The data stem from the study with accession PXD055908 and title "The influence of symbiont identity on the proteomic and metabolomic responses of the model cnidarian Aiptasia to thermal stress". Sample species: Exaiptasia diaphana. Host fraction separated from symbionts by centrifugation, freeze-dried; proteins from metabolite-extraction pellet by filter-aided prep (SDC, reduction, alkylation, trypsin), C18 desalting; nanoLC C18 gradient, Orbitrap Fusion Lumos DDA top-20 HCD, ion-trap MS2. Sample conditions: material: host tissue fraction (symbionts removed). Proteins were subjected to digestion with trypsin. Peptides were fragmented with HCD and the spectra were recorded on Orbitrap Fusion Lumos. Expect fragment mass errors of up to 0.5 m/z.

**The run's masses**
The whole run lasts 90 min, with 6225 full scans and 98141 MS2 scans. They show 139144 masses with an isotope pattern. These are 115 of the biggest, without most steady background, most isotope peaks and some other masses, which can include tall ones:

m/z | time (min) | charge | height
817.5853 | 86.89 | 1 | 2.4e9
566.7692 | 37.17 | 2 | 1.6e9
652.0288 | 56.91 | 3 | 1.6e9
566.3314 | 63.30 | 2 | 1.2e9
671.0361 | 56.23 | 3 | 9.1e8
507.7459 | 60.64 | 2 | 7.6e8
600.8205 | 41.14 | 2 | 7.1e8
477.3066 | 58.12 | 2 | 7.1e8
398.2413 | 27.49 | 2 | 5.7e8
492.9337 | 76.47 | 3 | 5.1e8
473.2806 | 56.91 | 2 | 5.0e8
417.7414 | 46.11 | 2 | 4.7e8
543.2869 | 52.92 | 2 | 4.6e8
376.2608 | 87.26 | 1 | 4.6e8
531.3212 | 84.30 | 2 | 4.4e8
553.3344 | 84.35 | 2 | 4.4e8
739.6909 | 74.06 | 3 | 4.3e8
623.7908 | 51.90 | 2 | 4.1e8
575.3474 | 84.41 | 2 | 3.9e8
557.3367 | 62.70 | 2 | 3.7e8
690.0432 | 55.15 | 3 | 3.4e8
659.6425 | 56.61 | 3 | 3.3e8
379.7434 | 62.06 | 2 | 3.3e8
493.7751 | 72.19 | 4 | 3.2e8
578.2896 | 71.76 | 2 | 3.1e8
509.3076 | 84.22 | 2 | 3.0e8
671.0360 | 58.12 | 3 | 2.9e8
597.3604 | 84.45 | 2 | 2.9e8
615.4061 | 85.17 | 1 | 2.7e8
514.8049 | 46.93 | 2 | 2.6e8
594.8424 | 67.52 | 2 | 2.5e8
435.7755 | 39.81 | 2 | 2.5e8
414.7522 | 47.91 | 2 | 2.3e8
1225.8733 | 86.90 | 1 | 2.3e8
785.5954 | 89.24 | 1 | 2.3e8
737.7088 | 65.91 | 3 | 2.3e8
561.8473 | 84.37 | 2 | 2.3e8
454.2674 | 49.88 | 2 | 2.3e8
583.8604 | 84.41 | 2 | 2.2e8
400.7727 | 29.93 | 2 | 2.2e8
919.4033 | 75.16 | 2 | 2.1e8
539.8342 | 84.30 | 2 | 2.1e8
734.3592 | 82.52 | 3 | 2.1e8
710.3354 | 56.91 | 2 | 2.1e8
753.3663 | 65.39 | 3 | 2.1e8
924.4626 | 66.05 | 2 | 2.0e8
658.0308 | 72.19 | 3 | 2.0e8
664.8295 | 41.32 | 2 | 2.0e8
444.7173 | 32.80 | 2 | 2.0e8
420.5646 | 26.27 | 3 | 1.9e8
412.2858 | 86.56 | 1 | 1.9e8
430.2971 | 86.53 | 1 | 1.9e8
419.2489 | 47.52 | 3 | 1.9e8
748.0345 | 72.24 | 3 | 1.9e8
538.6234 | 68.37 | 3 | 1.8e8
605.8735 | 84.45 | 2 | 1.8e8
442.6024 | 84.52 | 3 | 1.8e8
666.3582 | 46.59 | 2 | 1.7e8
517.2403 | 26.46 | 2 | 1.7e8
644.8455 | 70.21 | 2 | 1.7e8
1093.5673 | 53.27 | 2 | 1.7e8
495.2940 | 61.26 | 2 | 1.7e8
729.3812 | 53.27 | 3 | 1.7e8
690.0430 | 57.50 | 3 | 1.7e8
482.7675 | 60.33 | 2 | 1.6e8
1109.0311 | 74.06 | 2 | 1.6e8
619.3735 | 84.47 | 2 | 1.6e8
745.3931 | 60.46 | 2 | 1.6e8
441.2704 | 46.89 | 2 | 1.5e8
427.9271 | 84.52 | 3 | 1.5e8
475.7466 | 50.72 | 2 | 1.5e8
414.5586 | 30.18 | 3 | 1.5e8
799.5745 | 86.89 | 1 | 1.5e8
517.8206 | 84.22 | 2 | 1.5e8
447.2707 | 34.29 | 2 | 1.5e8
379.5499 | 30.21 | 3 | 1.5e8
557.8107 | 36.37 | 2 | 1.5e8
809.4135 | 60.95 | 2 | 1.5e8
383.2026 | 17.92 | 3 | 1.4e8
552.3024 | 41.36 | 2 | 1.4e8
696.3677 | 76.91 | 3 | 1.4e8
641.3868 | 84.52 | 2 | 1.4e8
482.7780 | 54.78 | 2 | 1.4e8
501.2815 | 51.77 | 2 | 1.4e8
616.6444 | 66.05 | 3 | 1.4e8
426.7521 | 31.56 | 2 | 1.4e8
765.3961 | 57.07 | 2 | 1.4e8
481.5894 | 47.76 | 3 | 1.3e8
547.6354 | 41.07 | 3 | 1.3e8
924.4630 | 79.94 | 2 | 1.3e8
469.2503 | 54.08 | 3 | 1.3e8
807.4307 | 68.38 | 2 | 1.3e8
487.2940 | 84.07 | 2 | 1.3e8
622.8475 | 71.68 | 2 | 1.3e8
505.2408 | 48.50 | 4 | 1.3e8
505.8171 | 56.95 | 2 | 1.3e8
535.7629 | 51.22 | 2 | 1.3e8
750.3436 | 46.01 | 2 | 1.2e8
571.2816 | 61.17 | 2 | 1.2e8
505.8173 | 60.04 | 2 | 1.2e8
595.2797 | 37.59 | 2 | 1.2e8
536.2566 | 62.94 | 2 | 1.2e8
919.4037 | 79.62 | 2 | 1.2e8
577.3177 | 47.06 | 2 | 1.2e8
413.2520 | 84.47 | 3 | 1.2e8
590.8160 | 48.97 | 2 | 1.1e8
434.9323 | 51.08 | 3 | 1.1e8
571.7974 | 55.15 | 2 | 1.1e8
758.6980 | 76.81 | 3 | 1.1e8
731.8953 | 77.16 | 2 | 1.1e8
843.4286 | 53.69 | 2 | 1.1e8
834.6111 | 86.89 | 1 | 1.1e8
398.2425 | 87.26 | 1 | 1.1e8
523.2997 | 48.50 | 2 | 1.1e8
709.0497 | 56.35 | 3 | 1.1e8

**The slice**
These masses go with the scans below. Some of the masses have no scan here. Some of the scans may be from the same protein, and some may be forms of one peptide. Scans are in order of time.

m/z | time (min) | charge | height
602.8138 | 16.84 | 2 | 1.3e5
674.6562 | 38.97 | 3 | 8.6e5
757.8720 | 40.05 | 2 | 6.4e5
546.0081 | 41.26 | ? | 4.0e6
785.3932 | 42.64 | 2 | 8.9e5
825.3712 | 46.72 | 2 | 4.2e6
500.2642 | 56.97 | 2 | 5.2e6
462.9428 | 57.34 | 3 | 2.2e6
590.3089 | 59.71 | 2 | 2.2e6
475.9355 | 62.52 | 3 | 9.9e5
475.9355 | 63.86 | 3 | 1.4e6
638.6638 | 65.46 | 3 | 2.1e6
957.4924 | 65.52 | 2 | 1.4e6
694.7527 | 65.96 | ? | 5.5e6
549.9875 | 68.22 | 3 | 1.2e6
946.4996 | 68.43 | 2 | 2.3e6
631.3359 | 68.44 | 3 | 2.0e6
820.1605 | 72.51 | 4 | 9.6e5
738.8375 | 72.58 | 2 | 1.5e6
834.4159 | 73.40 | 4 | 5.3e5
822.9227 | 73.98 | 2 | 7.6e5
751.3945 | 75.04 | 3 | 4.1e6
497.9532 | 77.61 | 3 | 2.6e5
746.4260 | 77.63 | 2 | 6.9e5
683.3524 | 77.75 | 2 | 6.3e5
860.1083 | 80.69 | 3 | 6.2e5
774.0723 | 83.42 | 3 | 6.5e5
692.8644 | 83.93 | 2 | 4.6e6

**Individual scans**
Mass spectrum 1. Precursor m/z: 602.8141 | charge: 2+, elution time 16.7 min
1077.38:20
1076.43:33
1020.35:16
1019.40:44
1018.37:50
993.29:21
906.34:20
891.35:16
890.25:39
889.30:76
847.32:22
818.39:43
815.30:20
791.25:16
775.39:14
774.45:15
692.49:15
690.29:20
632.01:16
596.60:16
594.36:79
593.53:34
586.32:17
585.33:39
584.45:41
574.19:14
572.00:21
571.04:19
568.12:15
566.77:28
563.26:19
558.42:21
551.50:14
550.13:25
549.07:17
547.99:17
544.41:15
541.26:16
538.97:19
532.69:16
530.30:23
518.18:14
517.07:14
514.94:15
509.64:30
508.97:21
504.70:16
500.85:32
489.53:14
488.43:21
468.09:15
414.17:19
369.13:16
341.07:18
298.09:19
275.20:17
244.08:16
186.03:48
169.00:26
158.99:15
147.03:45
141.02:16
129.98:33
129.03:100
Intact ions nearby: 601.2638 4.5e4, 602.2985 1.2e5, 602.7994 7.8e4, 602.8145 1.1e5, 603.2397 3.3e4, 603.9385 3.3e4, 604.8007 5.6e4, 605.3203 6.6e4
Candidate: KGLDTVNDNTK - 0.99
From: EF-hand domain-containing protein (A0A913XSX5)
Annotation:
m/z 129.03: y1-H2O
m/z 147.03: y1
m/z 169.00: b2-NH3
m/z 186.03: b2
m/z 414.17: b4
m/z 538.97: y10++
m/z 574.19: y5-NH3
m/z 593.53: parent-H2O++
m/z 690.29: y6
m/z 791.25: y7
m/z 906.34: y8
m/z 1019.40: y9
m/z 1020.35: y9 M+1
m/z 1076.43: y10
m/z 1077.38: y10 M+1

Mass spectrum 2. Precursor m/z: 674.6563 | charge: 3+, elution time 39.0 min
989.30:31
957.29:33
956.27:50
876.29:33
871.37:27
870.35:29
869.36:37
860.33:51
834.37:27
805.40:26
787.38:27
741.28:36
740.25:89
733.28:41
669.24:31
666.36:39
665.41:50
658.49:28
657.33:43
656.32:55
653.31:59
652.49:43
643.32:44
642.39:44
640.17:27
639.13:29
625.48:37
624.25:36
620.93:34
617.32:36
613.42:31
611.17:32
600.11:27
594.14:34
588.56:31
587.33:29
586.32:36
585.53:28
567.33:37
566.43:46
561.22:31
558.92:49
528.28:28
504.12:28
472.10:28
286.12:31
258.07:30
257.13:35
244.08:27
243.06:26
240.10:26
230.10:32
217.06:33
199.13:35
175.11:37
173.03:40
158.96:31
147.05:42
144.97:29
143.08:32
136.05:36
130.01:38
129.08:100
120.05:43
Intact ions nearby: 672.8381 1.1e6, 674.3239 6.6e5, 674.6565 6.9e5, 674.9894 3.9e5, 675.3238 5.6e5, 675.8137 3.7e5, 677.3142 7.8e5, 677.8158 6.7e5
Candidate: TAAKDVFTSGSSESSSGFQK as its M+1 isotope - 0.99
From: Anoctamin (A0A913Y8U2)
Annotation:
m/z 120.05: immonium F
m/z 129.08: y1-H2O
m/z 144.97: a2
m/z 147.05: y1
m/z 173.03: b2
m/z 240.10: y4++
m/z 244.08: b3
m/z 257.13: y2-H2O
m/z 586.32: b6
m/z 594.14: y12++
m/z 653.31: y6
m/z 733.28: b7
m/z 740.25: y7
m/z 741.28: y7 M+1
m/z 834.37: b8
m/z 869.36: y8
m/z 956.27: y9
m/z 957.29: y9 M+1

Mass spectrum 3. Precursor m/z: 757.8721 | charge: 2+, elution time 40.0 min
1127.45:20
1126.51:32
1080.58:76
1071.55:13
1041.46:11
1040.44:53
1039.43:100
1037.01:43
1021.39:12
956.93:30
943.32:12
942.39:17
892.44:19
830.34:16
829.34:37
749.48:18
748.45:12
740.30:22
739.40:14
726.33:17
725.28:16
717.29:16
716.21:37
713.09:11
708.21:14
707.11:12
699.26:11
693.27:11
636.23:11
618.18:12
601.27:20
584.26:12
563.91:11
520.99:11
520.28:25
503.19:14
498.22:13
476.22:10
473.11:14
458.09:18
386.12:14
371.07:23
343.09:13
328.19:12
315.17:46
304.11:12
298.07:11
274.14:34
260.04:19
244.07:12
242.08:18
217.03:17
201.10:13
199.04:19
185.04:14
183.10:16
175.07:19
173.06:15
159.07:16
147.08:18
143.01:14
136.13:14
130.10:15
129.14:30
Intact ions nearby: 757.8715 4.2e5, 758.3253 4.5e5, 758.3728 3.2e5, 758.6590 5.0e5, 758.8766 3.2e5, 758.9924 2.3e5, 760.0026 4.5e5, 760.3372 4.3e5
Candidate: GDSESPILDQSAPAK - 0.99
From: DSBA-like thioredoxin domain-containing protein (A0A913XFG3)
Annotation:
m/z 147.08: y1
m/z 173.06: b2
m/z 242.08: b3-H2O
m/z 260.04: b3
m/z 298.07: y3-NH3
m/z 315.17: y3
m/z 371.07: b4-H2O
m/z 386.12: y4
m/z 458.09: b5-H2O
m/z 473.11: y5
m/z 476.22: b5
m/z 520.28: y10++
m/z 563.91: y11++
m/z 584.26: y6-NH3
m/z 601.27: y6
m/z 699.26: y7-NH3
m/z 716.21: y7
m/z 717.29: y7 M+1
m/z 829.34: y8
m/z 830.34: y8 M+1
m/z 942.39: y9
m/z 943.32: y9 M+1
m/z 1039.43: y10
m/z 1040.44: y10 M+1
m/z 1126.51: y11
m/z 1127.45: y11 M+1

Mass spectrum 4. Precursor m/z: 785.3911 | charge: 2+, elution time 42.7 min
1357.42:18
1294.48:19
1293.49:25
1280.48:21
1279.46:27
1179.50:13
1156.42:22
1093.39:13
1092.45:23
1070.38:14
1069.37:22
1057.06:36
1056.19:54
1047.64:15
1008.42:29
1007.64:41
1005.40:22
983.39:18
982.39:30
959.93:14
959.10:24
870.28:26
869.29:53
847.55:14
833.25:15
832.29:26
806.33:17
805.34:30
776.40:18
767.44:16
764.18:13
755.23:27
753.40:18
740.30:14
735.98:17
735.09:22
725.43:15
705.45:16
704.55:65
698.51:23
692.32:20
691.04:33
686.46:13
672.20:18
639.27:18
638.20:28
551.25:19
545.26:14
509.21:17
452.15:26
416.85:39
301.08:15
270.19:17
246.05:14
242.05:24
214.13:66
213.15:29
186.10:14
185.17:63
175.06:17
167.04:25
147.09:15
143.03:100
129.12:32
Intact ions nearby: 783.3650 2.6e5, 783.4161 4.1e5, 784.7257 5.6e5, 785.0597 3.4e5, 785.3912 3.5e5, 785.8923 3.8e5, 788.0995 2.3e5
Candidate: VLGGSSSINGM[+15.9949]VYNR - 0.99
From: Glucose-methanol-choline oxidoreductase N-terminal domain-containing protein (A0A913X959)
Annotation:
m/z 175.06: y1
m/z 185.17: a2
m/z 213.15: b2
m/z 242.05: a3
m/z 270.19: b3
m/z 452.15: y3
m/z 551.25: y4
m/z 755.23: y6
m/z 776.40: parent-H2O++
m/z 869.29: y7
m/z 870.28: y7 M+1
m/z 982.39: y8
m/z 983.39: y8 M+1
m/z 1069.37: y9
m/z 1070.38: y9 M+1
m/z 1156.42: y10
m/z 1357.42: y13

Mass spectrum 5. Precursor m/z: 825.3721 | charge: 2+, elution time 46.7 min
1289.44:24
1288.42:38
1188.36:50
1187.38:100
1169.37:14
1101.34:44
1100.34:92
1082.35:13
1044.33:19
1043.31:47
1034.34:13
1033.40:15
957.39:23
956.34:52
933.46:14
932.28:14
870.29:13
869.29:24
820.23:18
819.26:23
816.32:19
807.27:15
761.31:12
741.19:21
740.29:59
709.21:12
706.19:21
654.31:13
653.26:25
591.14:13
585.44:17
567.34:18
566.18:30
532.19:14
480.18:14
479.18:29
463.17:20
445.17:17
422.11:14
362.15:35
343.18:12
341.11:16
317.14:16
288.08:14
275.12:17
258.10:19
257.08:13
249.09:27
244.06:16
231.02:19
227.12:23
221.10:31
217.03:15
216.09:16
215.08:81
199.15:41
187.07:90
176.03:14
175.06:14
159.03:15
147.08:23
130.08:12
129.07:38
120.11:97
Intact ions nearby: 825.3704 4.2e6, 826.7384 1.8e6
Candidate: DVFTSGSSESSSGFQK - 0.99
From: Anoctamin (A0A913Y8U2)
Annotation:
m/z 120.11: immonium F
m/z 129.07: y1-H2O
m/z 147.08: y1
m/z 187.07: a2
m/z 215.08: b2
m/z 257.08: y2-H2O
m/z 258.10: y2-NH3
m/z 275.12: y2
m/z 362.15: b3
m/z 422.11: y3
m/z 445.17: b4-H2O
m/z 463.17: b4
m/z 479.18: y4
m/z 532.19: b5-H2O
m/z 566.18: y5
m/z 653.26: y6
m/z 654.31: y6 M+1
m/z 740.29: y7
m/z 741.19: y7 M+1
m/z 816.32: parent-H2O++
m/z 869.29: y8
m/z 870.29: y8 M+1
m/z 956.34: y9
m/z 957.39: y9 M+1
m/z 1043.31: y10
m/z 1044.33: y10 M+1
m/z 1082.35: y11-H2O
m/z 1100.34: y11
m/z 1101.34: y11 M+1
m/z 1169.37: y12-H2O
m/z 1187.38: y12
m/z 1188.36: y12 M+1
m/z 1288.42: y13
m/z 1289.44: y13 M+1

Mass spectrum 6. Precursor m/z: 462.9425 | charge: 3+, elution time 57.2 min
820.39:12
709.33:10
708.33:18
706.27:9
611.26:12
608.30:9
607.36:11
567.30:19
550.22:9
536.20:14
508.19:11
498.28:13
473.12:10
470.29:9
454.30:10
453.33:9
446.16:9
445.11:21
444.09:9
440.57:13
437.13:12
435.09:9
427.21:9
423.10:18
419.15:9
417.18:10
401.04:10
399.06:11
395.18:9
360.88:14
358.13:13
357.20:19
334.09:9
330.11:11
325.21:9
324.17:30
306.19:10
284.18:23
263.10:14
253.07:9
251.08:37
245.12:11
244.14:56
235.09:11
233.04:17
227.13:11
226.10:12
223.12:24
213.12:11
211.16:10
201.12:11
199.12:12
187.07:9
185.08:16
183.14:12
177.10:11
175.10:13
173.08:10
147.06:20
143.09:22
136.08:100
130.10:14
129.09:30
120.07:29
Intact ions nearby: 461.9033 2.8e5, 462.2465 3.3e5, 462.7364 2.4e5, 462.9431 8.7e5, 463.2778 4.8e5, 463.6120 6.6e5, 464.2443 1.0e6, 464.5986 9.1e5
Candidate: VADHILGNPLLPK - 0.99
From: Glucose-methanol-choline oxidoreductase N-terminal domain-containing protein (A0A913X959)
Annotation:
m/z 129.09: y1-H2O
m/z 143.09: a2
m/z 147.06: y1
m/z 226.10: y2-H2O
m/z 244.14: y2
m/z 357.20: y3
m/z 395.18: a4
m/z 423.10: b4
m/z 470.29: y4
m/z 536.20: b5
m/z 567.30: y5
m/z 706.27: b7
m/z 820.39: b8

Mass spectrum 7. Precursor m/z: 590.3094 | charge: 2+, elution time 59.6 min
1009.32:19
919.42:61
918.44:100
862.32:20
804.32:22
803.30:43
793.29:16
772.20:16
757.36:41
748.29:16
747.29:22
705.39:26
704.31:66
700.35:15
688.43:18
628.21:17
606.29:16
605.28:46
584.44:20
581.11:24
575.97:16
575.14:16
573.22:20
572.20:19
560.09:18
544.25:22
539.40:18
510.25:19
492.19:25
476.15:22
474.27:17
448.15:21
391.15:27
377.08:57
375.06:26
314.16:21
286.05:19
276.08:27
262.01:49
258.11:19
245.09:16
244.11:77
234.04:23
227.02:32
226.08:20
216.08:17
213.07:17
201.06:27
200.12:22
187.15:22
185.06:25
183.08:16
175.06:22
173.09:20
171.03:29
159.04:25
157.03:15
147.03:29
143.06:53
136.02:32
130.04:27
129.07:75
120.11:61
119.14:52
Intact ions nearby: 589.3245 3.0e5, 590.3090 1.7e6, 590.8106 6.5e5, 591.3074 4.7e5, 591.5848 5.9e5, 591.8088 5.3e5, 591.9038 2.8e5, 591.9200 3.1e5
Candidate: TC[+57.0215]DVVLTFPK - 0.99
From: Anoctamin (A0A913Y8U2)
Annotation:
m/z 120.11: immonium F
m/z 129.07: y1-H2O
m/z 147.03: y1
m/z 226.08: y2-H2O
m/z 227.02: y2-NH3
m/z 234.04: a2
m/z 244.11: y2
m/z 262.01: b2
m/z 377.08: b3
m/z 391.15: y3
m/z 448.15: a4
m/z 476.15: b4
m/z 492.19: y4
m/z 575.14: b5
m/z 581.11: parent-H2O++
m/z 605.28: y5
m/z 606.29: y5 M+1
m/z 704.31: y6
m/z 705.39: y6 M+1
m/z 803.30: y7
m/z 804.32: y7 M+1
m/z 918.44: y8
m/z 919.42: y8 M+1

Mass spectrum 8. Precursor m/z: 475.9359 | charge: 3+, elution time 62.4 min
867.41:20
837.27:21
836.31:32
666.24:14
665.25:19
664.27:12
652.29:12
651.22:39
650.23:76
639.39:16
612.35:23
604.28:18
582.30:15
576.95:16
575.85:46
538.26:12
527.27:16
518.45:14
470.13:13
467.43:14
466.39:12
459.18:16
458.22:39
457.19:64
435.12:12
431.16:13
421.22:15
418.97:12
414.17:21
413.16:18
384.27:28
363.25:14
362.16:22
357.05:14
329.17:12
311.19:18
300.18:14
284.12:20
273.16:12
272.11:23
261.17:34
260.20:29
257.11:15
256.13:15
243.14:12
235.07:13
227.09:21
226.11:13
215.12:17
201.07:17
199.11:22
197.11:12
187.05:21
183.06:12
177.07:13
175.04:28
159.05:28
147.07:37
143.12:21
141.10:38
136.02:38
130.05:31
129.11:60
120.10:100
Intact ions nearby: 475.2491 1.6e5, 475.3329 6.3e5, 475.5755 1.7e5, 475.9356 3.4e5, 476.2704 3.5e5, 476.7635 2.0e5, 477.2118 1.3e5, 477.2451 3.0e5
Candidate: AGFPWE[+57.0215]VPKPLK - 0.65; else AGFPWEVPK[+57.0215]PLK - 0.05
From: methionine adenosyltransferase (A0A913XAI4), if the peptide is right
Annotation, assuming the first:
m/z 120.10: immonium F
m/z 129.11: b2
m/z 147.07: y1
m/z 159.05: immonium W
m/z 243.14: y2-NH3 or y4++
m/z 260.20: y2
m/z 357.05: y3
m/z 470.13: parent-H2O+++
m/z 527.27: y8++
m/z 575.85: y9++
m/z 582.30: y5
m/z 867.41: y7

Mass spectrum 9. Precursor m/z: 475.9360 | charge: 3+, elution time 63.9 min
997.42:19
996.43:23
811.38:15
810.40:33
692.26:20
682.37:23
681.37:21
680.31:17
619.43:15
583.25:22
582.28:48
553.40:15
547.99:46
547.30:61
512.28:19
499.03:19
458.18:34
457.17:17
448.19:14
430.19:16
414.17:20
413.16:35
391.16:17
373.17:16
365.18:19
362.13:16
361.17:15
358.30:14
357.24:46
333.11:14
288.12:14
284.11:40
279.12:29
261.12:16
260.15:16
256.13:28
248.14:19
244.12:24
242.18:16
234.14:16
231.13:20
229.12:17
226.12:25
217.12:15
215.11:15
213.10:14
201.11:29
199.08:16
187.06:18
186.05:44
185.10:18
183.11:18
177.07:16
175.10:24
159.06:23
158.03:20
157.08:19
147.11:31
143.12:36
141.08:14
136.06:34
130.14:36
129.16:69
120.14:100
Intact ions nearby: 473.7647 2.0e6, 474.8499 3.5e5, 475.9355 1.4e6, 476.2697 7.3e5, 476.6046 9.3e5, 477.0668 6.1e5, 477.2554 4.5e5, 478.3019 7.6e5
Candidate: [+57.0215]-AGFPWEVPKPLK - 0.70
From: methionine adenosyltransferase (A0A913XAI4), if the peptide is right
Annotation:
m/z 120.14: immonium F
m/z 129.16: b1 or y1-H2O
m/z 147.11: y1
m/z 158.03: a2
m/z 159.06: immonium W
m/z 186.05: b2
m/z 242.18: y2-H2O
m/z 260.15: y2
m/z 333.11: b3
m/z 357.24: y3
m/z 358.30: y3 M+1
m/z 373.17: b6++
m/z 430.19: b4
m/z 499.03: y8++
m/z 547.30: y9++
m/z 582.28: y5
m/z 583.25: y5 M+1
m/z 681.37: y6
m/z 810.40: y7
m/z 811.38: y7 M+1
m/z 996.43: y8

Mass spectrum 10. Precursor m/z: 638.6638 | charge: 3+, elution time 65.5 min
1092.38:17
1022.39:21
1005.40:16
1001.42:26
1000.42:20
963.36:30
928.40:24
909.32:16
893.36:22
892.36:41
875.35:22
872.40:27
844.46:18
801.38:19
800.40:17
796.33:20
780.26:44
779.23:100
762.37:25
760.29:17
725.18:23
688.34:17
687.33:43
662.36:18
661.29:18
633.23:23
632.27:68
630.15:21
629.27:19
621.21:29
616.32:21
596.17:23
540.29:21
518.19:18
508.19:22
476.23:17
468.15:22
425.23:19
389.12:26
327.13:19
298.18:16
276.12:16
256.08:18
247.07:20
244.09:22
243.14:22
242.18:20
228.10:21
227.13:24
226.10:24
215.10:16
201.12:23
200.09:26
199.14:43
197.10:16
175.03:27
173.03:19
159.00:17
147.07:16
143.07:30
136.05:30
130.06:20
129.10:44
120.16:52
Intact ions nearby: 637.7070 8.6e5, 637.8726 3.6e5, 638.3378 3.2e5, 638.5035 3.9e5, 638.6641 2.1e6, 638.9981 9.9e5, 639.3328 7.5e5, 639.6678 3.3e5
Candidate: LLPQNQQEAIFNEVDR - 0.99
From: Apyrase (A0A913XH03)
Annotation:
m/z 120.16: immonium F
m/z 175.03: y1
m/z 199.14: a2
m/z 389.12: y3
m/z 476.23: b8++
m/z 518.19: y4
m/z 632.27: y5
m/z 633.23: y5 M+1
m/z 779.23: y6
m/z 780.26: y6 M+1
m/z 796.33: y13++
m/z 844.46: y14++
m/z 875.35: y7-NH3
m/z 892.36: y7
m/z 893.36: y7 M+1
m/z 963.36: y8
m/z 1022.39: b9
m/z 1092.38: y9

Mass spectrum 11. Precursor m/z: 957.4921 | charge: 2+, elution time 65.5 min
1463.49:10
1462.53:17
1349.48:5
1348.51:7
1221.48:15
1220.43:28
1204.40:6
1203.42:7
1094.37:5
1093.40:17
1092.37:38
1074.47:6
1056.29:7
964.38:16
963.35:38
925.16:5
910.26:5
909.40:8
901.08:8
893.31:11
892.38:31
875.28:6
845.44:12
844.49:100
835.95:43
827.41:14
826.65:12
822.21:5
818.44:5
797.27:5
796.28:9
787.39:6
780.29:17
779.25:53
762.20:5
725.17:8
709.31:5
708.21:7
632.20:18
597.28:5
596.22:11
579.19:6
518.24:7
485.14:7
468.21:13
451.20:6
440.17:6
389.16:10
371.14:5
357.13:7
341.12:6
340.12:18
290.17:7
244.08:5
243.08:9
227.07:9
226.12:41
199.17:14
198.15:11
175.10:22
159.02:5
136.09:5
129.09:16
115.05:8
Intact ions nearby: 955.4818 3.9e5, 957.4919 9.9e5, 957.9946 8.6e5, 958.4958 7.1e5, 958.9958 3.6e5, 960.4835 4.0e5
The same neutral mass as scan 10, in a different charge state and at about the same time. The peaks in common include scan 10's y4, y5, y6, y7, y8, y9, y13++ and y14++.
Candidate: LLPQNQQEAIFNEVDR - 0.99
From: Apyrase (A0A913XH03)
Annotation:
m/z 175.10: y1
m/z 199.17: a2
m/z 227.07: b2
m/z 290.17: y2
m/z 371.14: y3-H2O
m/z 389.16: y3
m/z 518.24: y4
m/z 632.20: y5
m/z 762.20: y6-NH3
m/z 779.25: y6
m/z 780.29: y6 M+1
m/z 796.28: y13++
m/z 822.21: b7
m/z 844.49: y14++
m/z 875.28: y7-NH3
m/z 892.38: y7
m/z 893.31: y7 M+1
m/z 901.08: y15++
m/z 963.35: y8
m/z 964.38: y8 M+1
m/z 1074.47: y9-H2O
m/z 1092.37: y9
m/z 1093.40: y9 M+1
m/z 1203.42: y10-NH3
m/z 1204.40: y10-NH3 M+1
m/z 1220.43: y10
m/z 1221.48: y10 M+1
m/z 1348.51: y11
m/z 1349.48: y11 M+1
m/z 1462.53: y12
m/z 1463.49: y12 M+1

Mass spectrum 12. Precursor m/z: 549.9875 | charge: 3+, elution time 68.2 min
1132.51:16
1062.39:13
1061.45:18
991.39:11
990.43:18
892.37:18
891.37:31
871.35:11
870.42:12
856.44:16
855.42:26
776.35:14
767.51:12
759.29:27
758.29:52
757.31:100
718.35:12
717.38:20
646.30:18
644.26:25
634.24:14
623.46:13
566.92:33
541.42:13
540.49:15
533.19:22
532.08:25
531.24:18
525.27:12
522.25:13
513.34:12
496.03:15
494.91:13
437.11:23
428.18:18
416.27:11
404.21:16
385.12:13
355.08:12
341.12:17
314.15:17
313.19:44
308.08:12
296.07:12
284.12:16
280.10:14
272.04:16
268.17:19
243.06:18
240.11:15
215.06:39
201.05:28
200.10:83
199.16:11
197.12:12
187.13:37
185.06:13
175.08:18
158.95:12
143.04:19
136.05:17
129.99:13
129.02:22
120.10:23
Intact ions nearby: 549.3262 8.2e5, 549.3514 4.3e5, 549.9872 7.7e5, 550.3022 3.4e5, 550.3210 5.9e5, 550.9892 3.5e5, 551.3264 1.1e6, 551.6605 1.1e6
Candidate: LTSTIAAVDAAAFLKR - 0.99
From: Epidermal growth factor receptor substrate 15-like 1 (A0A913WY62)
Annotation:
m/z 120.10: immonium F
m/z 175.08: y1
m/z 187.13: a2
m/z 197.12: b2-H2O
m/z 215.06: b2
m/z 284.12: b3-H2O
m/z 385.12: b4-H2O
m/z 416.27: y3
m/z 437.11: b9++ or y8-H2O++
m/z 496.03: y9++
m/z 531.24: y10++
m/z 566.92: y11++
m/z 623.46: y12++
m/z 634.24: y5
m/z 717.38: y14++
m/z 757.31: b8
m/z 758.29: b8 M+1
m/z 776.35: y7
m/z 891.37: y8
m/z 892.37: y8 M+1
m/z 990.43: y9
m/z 991.39: y9 M+1
m/z 1061.45: y10
m/z 1062.39: y10 M+1
m/z 1132.51: y11

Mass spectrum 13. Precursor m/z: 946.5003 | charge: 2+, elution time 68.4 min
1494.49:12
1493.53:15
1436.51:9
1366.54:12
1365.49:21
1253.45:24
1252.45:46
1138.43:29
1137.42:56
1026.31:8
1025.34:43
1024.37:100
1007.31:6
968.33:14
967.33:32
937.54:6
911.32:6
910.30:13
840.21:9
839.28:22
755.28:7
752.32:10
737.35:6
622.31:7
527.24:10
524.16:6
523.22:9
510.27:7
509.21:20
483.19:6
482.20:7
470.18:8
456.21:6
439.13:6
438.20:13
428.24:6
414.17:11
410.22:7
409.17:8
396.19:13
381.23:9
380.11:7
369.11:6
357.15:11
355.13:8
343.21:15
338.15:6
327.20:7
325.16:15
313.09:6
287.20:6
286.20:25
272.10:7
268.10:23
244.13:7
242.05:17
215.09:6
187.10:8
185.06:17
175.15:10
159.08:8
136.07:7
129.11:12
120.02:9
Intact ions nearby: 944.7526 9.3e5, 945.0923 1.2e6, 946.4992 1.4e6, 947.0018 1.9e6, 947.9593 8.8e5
Candidate: IATLGALDLGGASTQNAYR - 0.99
From: Apyrase (A0A913XH03)
Annotation:
m/z 136.07: immonium Y
m/z 175.15: y1
m/z 185.06: b2
m/z 268.10: b3-H2O
m/z 286.20: b3
m/z 338.15: y2
m/z 381.23: b4-H2O
m/z 409.17: y3
m/z 428.24: a5
m/z 438.20: b5-H2O
m/z 456.21: b5
m/z 509.21: b6-H2O
m/z 510.27: b6-H2O M+1
m/z 523.22: y4
m/z 527.24: b6
m/z 622.31: b7-H2O
m/z 737.35: b8-H2O
m/z 752.32: y6
m/z 755.28: b8
m/z 839.28: y7
m/z 840.21: y7 M+1
m/z 910.30: y8
m/z 911.32: y8 M+1
m/z 937.54: parent-H2O++
m/z 967.33: y9
m/z 968.33: y9 M+1
m/z 1007.31: y10-NH3
m/z 1024.37: y10
m/z 1025.34: y10 M+1
m/z 1137.42: y11
m/z 1138.43: y11 M+1
m/z 1252.45: y12
m/z 1253.45: y12 M+1
m/z 1365.49: y13
m/z 1366.54: y13 M+1
m/z 1436.51: y14
m/z 1493.53: y15
m/z 1494.49: y15 M+1

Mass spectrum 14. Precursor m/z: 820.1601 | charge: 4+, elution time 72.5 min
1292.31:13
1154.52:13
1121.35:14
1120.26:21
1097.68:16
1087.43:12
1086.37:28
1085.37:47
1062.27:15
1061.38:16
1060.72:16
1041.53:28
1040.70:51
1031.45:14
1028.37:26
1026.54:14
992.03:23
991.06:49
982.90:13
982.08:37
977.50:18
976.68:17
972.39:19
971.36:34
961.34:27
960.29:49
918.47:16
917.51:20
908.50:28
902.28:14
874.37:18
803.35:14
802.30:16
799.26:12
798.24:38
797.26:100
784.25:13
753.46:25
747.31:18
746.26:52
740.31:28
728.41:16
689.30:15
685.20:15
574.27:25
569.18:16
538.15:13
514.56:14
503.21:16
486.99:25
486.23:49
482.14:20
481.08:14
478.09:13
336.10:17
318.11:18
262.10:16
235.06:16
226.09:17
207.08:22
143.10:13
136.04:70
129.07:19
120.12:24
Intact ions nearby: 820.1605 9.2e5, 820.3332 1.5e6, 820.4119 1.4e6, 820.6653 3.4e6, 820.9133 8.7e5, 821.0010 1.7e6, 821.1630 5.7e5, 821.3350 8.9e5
Candidate: KYLDEDTVYHLQPSGSFVIGGPQGDAGLTGR - 0.90
From: methionine adenosyltransferase (A0A913XAI4)
Annotation:
m/z 136.04: immonium Y
m/z 486.23: y10++
m/z 503.21: y5
m/z 574.27: y6
m/z 689.30: y7 or b11++
m/z 746.26: y8
m/z 747.31: y8 M+1
m/z 753.46: b12++
m/z 802.30: b22+++ or b13++
m/z 874.37: y9
m/z 902.28: b25+++
m/z 908.50: b16-H2O++
m/z 917.51: b16++
m/z 971.36: y10
m/z 972.39: y10 M+1
m/z 991.06: b17++
m/z 1028.37: y11
m/z 1031.45: b18-H2O++
m/z 1040.70: b18++
m/z 1085.37: y12
m/z 1086.37: y12 M+1
m/z 1154.52: b21++

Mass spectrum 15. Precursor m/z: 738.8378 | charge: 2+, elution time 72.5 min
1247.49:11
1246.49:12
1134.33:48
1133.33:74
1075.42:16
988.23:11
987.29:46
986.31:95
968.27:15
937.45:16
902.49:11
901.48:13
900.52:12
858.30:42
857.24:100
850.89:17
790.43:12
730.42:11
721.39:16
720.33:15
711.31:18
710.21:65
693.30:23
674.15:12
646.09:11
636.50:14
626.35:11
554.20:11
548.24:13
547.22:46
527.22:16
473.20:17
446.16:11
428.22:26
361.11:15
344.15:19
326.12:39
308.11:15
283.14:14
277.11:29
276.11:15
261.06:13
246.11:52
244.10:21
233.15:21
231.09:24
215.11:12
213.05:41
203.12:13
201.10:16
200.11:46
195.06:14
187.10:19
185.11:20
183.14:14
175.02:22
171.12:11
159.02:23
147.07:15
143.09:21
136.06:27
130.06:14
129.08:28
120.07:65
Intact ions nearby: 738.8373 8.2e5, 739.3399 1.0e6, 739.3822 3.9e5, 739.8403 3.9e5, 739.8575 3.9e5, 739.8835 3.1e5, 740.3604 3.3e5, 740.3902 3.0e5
Candidate: ETLFEFYGEDAR - 0.99
From: Aldehyde dehydrogenase (A0A913X7N8)
Annotation:
m/z 120.07: immonium F
m/z 136.06: immonium Y
m/z 175.02: y1
m/z 203.12: a2
m/z 213.05: b2-H2O
m/z 231.09: b2
m/z 246.11: y2
m/z 326.12: b3-H2O
m/z 344.15: b3
m/z 361.11: y3
m/z 473.20: b4-H2O or y4-NH3
m/z 547.22: y5
m/z 548.24: y5 M+1
m/z 674.15: y11++
m/z 710.21: y6
m/z 711.31: y6 M+1
m/z 857.24: y7
m/z 858.30: y7 M+1
m/z 968.27: y8-H2O
m/z 986.31: y8
m/z 1133.33: y9
m/z 1134.33: y9 M+1
m/z 1246.49: y10
m/z 1247.49: y10 M+1

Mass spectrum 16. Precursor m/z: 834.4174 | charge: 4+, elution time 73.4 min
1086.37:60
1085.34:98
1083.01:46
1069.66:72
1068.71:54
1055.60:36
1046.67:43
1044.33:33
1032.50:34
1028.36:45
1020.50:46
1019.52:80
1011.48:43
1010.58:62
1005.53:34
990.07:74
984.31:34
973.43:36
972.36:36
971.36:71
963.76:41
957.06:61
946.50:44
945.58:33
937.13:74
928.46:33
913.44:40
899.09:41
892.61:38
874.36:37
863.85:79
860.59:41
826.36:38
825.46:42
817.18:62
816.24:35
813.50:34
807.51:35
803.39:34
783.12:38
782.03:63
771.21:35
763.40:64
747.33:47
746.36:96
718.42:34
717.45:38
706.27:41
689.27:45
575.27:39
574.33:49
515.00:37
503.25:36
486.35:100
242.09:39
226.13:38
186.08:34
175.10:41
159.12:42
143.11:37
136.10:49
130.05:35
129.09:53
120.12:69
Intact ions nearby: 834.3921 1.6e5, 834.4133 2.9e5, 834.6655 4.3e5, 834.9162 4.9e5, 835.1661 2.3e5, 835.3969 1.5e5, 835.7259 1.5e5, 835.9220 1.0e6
Candidate: [+57.0215]-KYLDEDTVYHLQPSGSFVIGGPQGDAGLTGR - 0.30; else KYLDE[+57.0215]DTVYHLQPSGSFVIGGPQGDAGLTGR - 0.10; else KYLD[+57.0215]EDTVYHLQPSGSFVIGGPQGDAGLTGR - 0.10; else KYLDEDTVYH[+57.0215]LQPSGSFVIGGPQGDAGLTGR - 0.10
From: methionine adenosyltransferase (A0A913XAI4), if the peptide is right
Annotation, assuming the first:
m/z 120.12: immonium F
m/z 136.10: immonium Y
m/z 175.10: y1
m/z 186.08: b1
m/z 503.25: y5
m/z 574.33: y6
m/z 689.27: y7
m/z 706.27: b5
m/z 746.36: y8
m/z 747.33: y8 M+1
m/z 782.03: b12++
m/z 874.36: y9
m/z 971.36: y10
m/z 972.36: y10 M+1
m/z 1019.52: b17++
m/z 1028.36: y11
m/z 1085.34: y12
m/z 1086.37: y12 M+1

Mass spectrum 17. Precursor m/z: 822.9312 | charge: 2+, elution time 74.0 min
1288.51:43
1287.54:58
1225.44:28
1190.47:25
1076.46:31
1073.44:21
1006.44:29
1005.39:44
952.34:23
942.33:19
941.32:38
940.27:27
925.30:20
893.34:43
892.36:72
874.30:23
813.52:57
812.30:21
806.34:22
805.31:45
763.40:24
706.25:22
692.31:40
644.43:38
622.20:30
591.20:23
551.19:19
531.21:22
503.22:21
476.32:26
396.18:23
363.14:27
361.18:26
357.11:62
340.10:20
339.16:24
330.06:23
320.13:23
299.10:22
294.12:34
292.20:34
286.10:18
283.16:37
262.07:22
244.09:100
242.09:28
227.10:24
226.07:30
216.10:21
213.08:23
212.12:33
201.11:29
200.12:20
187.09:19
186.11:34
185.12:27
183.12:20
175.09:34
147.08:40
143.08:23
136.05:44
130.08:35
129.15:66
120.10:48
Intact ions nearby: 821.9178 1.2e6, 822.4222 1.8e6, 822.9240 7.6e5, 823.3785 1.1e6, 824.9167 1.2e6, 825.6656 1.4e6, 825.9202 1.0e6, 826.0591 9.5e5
Candidate: QDLPNALSITDITDK as its M+1 isotope - 0.99
From: ADP-ribosylation factor (A0A913XAX8)
Annotation:
m/z 147.08: y1
m/z 216.10: a2
m/z 226.07: b2-H2O
m/z 244.09: b2
m/z 262.07: y2
m/z 339.16: b3-H2O
m/z 357.11: b3
m/z 363.14: y3
m/z 476.32: y4
m/z 503.22: y9++
m/z 551.19: b5-NH3
m/z 591.20: y5
m/z 622.20: b6-NH3
m/z 644.43: y12++
m/z 692.31: y6
m/z 805.31: y7
m/z 806.34: y7 M+1
m/z 813.52: parent-H2O++
m/z 874.30: y8-H2O
m/z 892.36: y8
m/z 893.34: y8 M+1
m/z 952.34: b9
m/z 1005.39: y9
m/z 1006.44: y9 M+1
m/z 1076.46: y10
m/z 1190.47: y11
m/z 1287.54: y12
m/z 1288.51: y12 M+1

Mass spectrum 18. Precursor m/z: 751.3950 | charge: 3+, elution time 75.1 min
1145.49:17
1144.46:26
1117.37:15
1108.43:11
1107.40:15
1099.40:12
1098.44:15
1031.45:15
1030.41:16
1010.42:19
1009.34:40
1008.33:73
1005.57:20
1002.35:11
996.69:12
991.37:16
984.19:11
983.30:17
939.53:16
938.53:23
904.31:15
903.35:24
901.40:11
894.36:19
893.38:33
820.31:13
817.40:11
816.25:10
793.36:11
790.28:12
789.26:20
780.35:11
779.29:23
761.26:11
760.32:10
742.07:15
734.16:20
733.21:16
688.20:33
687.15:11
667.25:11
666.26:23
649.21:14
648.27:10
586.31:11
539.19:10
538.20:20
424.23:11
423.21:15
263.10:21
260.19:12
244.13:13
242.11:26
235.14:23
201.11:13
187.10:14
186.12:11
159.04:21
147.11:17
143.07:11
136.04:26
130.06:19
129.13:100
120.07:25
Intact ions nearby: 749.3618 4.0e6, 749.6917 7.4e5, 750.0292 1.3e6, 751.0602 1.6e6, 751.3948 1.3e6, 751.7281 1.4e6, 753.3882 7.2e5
Candidate: IKPGISTFGENVDNLQDYLK as its M+1 isotope - 0.99
From: Apyrase (A0A913XH03)
Annotation:
m/z 120.07: immonium F
m/z 129.13: y1-H2O
m/z 136.04: immonium Y
m/z 147.11: y1
m/z 242.11: b2
m/z 260.19: y2
m/z 423.21: y3
m/z 538.20: y4
m/z 648.27: y5-H2O
m/z 649.21: y5-NH3
m/z 666.26: y5
m/z 667.25: y5 M+1
m/z 779.29: y6
m/z 780.35: y6 M+1
m/z 793.36: b15++
m/z 893.38: y7
m/z 894.36: y7 M+1
m/z 901.40: b9
m/z 991.37: y8-NH3
m/z 996.69: b18++ or y18-H2O++
m/z 1005.57: y18++
m/z 1008.33: y8
m/z 1009.34: y8 M+1
m/z 1030.41: b10
m/z 1107.40: y9
m/z 1108.43: y9 M+1
m/z 1144.46: b11
m/z 1145.49: b11 M+1

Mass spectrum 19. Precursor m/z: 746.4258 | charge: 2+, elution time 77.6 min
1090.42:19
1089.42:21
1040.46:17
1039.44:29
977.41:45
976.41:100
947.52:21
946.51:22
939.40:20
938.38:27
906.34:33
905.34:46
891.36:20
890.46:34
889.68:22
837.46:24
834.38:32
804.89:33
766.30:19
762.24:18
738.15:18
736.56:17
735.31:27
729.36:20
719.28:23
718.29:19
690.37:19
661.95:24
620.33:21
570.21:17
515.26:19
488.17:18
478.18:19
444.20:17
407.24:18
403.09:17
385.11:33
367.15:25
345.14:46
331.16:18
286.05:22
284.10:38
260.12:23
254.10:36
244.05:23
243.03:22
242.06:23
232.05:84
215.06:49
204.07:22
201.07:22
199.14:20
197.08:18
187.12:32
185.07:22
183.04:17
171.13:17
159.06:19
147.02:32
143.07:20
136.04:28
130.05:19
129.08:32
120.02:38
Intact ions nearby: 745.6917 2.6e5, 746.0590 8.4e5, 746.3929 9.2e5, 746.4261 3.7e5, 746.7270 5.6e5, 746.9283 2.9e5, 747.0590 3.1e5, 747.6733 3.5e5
Relative to scan 12, this peptide measures about 156.10 Da lighter. Recurring here: scan 12's b2. Moved by the same mass: scan 12's y3 to 260.12 (y2 here), y5 to 478.18 (y4 here), y7 to 620.33 (y6 here), y8 to 735.31 (y7 here), y9 to 834.38 (y8 here).
Candidate: LTSTIAAVDAAAFLK - 0.99
From: Epidermal growth factor receptor substrate 15-like 1 (A0A913WY62)
Annotation:
m/z 120.02: immonium F
m/z 129.08: y1-H2O
m/z 147.02: y1
m/z 187.12: a2
m/z 197.08: b2-H2O
m/z 215.06: b2
m/z 242.06: y2-H2O
m/z 260.12: y2
m/z 284.10: b3-H2O
m/z 385.11: b4-H2O
m/z 403.09: b4
m/z 407.24: y3
m/z 478.18: y4
m/z 488.17: a5
m/z 620.33: y6
m/z 718.29: y7-NH3
m/z 729.36: a8
m/z 735.31: y7
m/z 834.38: y8
m/z 905.34: y9
m/z 906.34: y9 M+1
m/z 976.41: y10
m/z 977.41: y10 M+1
m/z 1089.42: y11

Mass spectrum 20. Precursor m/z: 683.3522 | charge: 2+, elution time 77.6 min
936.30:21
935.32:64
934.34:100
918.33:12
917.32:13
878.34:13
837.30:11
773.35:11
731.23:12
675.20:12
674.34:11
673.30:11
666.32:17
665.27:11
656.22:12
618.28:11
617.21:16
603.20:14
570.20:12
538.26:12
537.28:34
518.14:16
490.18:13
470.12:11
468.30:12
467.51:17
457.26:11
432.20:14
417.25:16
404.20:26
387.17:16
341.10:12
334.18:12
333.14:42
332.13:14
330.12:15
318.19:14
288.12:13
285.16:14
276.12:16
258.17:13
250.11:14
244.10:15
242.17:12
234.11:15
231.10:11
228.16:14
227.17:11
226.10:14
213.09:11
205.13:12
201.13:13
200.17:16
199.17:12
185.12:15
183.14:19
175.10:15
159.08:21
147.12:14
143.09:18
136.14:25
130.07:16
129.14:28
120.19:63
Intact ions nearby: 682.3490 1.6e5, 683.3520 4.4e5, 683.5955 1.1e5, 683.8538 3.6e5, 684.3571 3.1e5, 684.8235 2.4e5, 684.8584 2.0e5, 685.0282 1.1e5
Candidate: GAFGVPSFWVNGK - 0.95
From: DSBA-like thioredoxin domain-containing protein (A0A913XFG3)
Annotation:
m/z 120.19: immonium F
m/z 129.14: b2 or y1-H2O
m/z 147.12: y1
m/z 159.08: immonium W
m/z 258.17: b3-H2O
m/z 276.12: b3
m/z 318.19: y3
m/z 333.14: b4
m/z 404.20: a5
m/z 417.25: y4
m/z 432.20: b5
m/z 603.20: y5
m/z 674.34: parent-H2O++
m/z 837.30: y7
m/z 934.34: y8
m/z 935.32: y8 M+1

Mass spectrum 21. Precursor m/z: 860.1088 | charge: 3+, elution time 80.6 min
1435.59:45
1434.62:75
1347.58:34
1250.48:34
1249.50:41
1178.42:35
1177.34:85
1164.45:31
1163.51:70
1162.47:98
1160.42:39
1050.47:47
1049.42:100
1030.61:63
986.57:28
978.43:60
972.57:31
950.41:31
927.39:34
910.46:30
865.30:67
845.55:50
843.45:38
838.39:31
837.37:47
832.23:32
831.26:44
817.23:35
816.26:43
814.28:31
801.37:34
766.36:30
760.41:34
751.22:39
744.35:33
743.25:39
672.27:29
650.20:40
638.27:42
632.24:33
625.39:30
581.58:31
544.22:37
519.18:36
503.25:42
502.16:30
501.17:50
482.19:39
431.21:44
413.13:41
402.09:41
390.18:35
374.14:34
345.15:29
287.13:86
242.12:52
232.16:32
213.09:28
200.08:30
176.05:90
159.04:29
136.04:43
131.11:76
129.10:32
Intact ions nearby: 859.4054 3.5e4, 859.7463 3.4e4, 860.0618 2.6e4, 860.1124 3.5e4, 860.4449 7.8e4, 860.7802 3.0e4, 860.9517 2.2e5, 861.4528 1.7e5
Candidate: [+57.0215]-TC[+57.0215]TVLQAIEQQSPDIAQGVHIGR - 0.85
From: methionine adenosyltransferase (A0A913XAI4)
Annotation:
m/z 159.04: b1
m/z 232.16: y2
m/z 345.15: y3
m/z 482.19: y4
m/z 519.18: b4
m/z 581.58: y11++
m/z 625.39: y12++
m/z 632.24: b5
m/z 638.27: y6
m/z 766.36: y7
m/z 831.26: b7
m/z 837.37: y8
m/z 838.39: y8 M+1
m/z 910.46: y17++
m/z 950.41: y9
m/z 1030.61: y19++
m/z 1049.42: b19++
m/z 1162.47: y11
m/z 1163.51: y11 M+1
m/z 1249.50: y12
m/z 1250.48: y12 M+1

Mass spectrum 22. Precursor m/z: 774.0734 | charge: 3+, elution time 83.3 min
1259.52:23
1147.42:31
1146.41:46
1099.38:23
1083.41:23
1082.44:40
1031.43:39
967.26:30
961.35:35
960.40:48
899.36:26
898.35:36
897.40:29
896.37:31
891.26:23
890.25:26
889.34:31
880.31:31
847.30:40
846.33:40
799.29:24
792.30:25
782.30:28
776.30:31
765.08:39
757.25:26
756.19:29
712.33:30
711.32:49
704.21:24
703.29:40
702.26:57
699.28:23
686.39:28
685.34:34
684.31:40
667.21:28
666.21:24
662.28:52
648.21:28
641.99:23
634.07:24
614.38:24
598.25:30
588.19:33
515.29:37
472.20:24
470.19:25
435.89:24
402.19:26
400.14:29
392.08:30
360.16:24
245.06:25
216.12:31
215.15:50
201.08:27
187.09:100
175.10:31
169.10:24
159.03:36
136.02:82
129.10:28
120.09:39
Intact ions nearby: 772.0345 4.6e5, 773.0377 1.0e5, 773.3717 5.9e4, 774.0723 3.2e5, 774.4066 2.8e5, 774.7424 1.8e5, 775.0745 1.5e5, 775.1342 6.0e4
Candidate: TISQSANPVYLDANALM[+15.9949]LNLR - 0.99
From: Prohibitin (A0A913XE71)
Annotation:
m/z 136.02: immonium Y
m/z 175.10: y1
m/z 187.09: a2
m/z 215.15: b2
m/z 400.14: b8++
m/z 402.19: y3
m/z 515.29: y4
m/z 588.19: b6
m/z 662.28: y5
m/z 702.26: b7
m/z 782.30: b8-NH3
m/z 799.29: b8
m/z 846.33: y7
m/z 880.31: b9-H2O
m/z 898.35: b9
m/z 899.36: b9 M+1
m/z 960.40: y8
m/z 961.35: y8 M+1
m/z 1031.43: y9
m/z 1146.41: y10
m/z 1147.42: y10 M+1
m/z 1259.52: y11

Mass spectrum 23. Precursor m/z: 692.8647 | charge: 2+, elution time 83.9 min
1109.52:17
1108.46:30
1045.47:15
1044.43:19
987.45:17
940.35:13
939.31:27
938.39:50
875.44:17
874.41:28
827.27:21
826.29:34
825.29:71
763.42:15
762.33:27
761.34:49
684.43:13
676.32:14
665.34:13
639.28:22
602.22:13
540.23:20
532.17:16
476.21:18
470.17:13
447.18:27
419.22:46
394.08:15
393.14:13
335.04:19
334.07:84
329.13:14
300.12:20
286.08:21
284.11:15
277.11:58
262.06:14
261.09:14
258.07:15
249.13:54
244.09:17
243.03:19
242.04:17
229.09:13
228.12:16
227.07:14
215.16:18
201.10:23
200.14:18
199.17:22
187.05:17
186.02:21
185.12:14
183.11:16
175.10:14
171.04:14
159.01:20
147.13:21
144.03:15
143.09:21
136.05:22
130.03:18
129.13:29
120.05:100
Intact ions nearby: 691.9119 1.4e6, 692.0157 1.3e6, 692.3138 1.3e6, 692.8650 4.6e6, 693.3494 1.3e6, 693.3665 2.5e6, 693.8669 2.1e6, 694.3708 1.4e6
Candidate: FEGLIGEVFM[+15.9949]VK - 0.99
From: Aldehyde dehydrogenase (A0A913X7N8)
Annotation:
m/z 129.13: y1-H2O
m/z 147.13: y1
m/z 228.12: y2-H2O
m/z 249.13: a2
m/z 277.11: b2
m/z 334.07: b3
m/z 393.14: y3
m/z 419.22: a4
m/z 447.18: b4
m/z 532.17: a5
m/z 540.23: y4
m/z 639.28: y5
m/z 825.29: y7
m/z 826.29: y7 M+1
m/z 938.39: y8
m/z 939.31: y8 M+1
m/z 1108.46: y10
m/z 1109.52: y10 M+1

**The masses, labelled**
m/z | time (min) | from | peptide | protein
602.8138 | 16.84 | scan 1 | KGLDTVNDNTK | EF-hand domain-containing protein (A0A913XSX5)
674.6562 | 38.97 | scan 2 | TAAKDVFTSGSSESSSGFQK as its M+1 isotope | Anoctamin (A0A913Y8U2)
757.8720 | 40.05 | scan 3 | GDSESPILDQSAPAK | DSBA-like thioredoxin domain-containing protein (A0A913XFG3)
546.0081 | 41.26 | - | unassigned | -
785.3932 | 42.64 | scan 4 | VLGGSSSINGM[+15.9949]VYNR | Glucose-methanol-choline oxidoreductase N-terminal domain-containing protein (A0A913X959)
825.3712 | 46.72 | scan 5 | DVFTSGSSESSSGFQK | Anoctamin (A0A913Y8U2)
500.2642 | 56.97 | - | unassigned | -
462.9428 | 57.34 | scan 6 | VADHILGNPLLPK | Glucose-methanol-choline oxidoreductase N-terminal domain-containing protein (A0A913X959)
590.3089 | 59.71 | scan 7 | TC[+57.0215]DVVLTFPK | Anoctamin (A0A913Y8U2)
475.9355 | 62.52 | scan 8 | AGFPWE[+57.0215]VPKPLK (uncertain) | methionine adenosyltransferase (A0A913XAI4), if the peptide is right
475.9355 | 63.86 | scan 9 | [+57.0215]-AGFPWEVPKPLK (uncertain) | methionine adenosyltransferase (A0A913XAI4), if the peptide is right
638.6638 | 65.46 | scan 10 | LLPQNQQEAIFNEVDR | Apyrase (A0A913XH03)
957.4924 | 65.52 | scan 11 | LLPQNQQEAIFNEVDR | Apyrase (A0A913XH03)
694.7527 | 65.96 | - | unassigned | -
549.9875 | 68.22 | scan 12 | LTSTIAAVDAAAFLKR | Epidermal growth factor receptor substrate 15-like 1 (A0A913WY62)
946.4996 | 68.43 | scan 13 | IATLGALDLGGASTQNAYR | Apyrase (A0A913XH03)
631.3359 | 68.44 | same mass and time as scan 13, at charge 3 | IATLGALDLGGASTQNAYR | Apyrase (A0A913XH03)
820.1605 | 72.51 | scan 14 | KYLDEDTVYHLQPSGSFVIGGPQGDAGLTGR | methionine adenosyltransferase (A0A913XAI4)
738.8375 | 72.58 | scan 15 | ETLFEFYGEDAR | Aldehyde dehydrogenase (A0A913X7N8)
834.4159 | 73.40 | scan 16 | [+57.0215]-KYLDEDTVYHLQPSGSFVIGGPQGDAGLTGR (only a guess) | methionine adenosyltransferase (A0A913XAI4), if the peptide is right
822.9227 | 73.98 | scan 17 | QDLPNALSITDITDK as its M+1 isotope | ADP-ribosylation factor (A0A913XAX8)
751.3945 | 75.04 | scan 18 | IKPGISTFGENVDNLQDYLK as its M+1 isotope | Apyrase (A0A913XH03)
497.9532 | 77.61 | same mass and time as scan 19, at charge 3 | LTSTIAAVDAAAFLK | Epidermal growth factor receptor substrate 15-like 1 (A0A913WY62)
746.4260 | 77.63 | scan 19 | LTSTIAAVDAAAFLK | Epidermal growth factor receptor substrate 15-like 1 (A0A913WY62)
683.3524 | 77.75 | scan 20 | GAFGVPSFWVNGK | DSBA-like thioredoxin domain-containing protein (A0A913XFG3)
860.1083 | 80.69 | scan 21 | [+57.0215]-TC[+57.0215]TVLQAIEQQSPDIAQGVHIGR | methionine adenosyltransferase (A0A913XAI4)
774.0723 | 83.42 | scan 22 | TISQSANPVYLDANALM[+15.9949]LNLR | Prohibitin (A0A913XE71)
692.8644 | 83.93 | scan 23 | FEGLIGEVFM[+15.9949]VK | Aldehyde dehydrogenase (A0A913X7N8)

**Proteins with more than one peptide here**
- Scans 2, 5 and 7: 3 peptides of Anoctamin (A0A913Y8U2). These scans cover residues 14-33 and 52-61 of its 701 residues.
- Scans 3 and 20: 2 peptides of DSBA-like thioredoxin domain-containing protein (A0A913XFG3). These scans cover residues 49-63 and 170-182 of its 429 residues.
- Scans 4 and 6: 2 peptides of Glucose-methanol-choline oxidoreductase N-terminal domain-containing protein (A0A913X959). These scans cover residues 120-134 and 562-574 of its 588 residues.
- Scans 10, 11, 13 and 18: 3 peptides of Apyrase (A0A913XH03). These scans cover residues 71-90, 120-135 and 181-199 of its 414 residues.
- Scans 12 and 19: 2 peptides of Epidermal growth factor receptor substrate 15-like 1 (A0A913WY62). These scans cover residues 32-47 of its 775 residues.
- Scans 14 and 21: 2 peptides of methionine adenosyltransferase (A0A913XAI4). These scans cover residues 96-118 and 201-231 of its 380 residues. Scans 8, 9 and 16 may belong here too.
- Scans 15 and 23: 2 peptides of Aldehyde dehydrogenase (A0A913X7N8). These scans cover residues 52-63 and 261-272 of its 487 residues.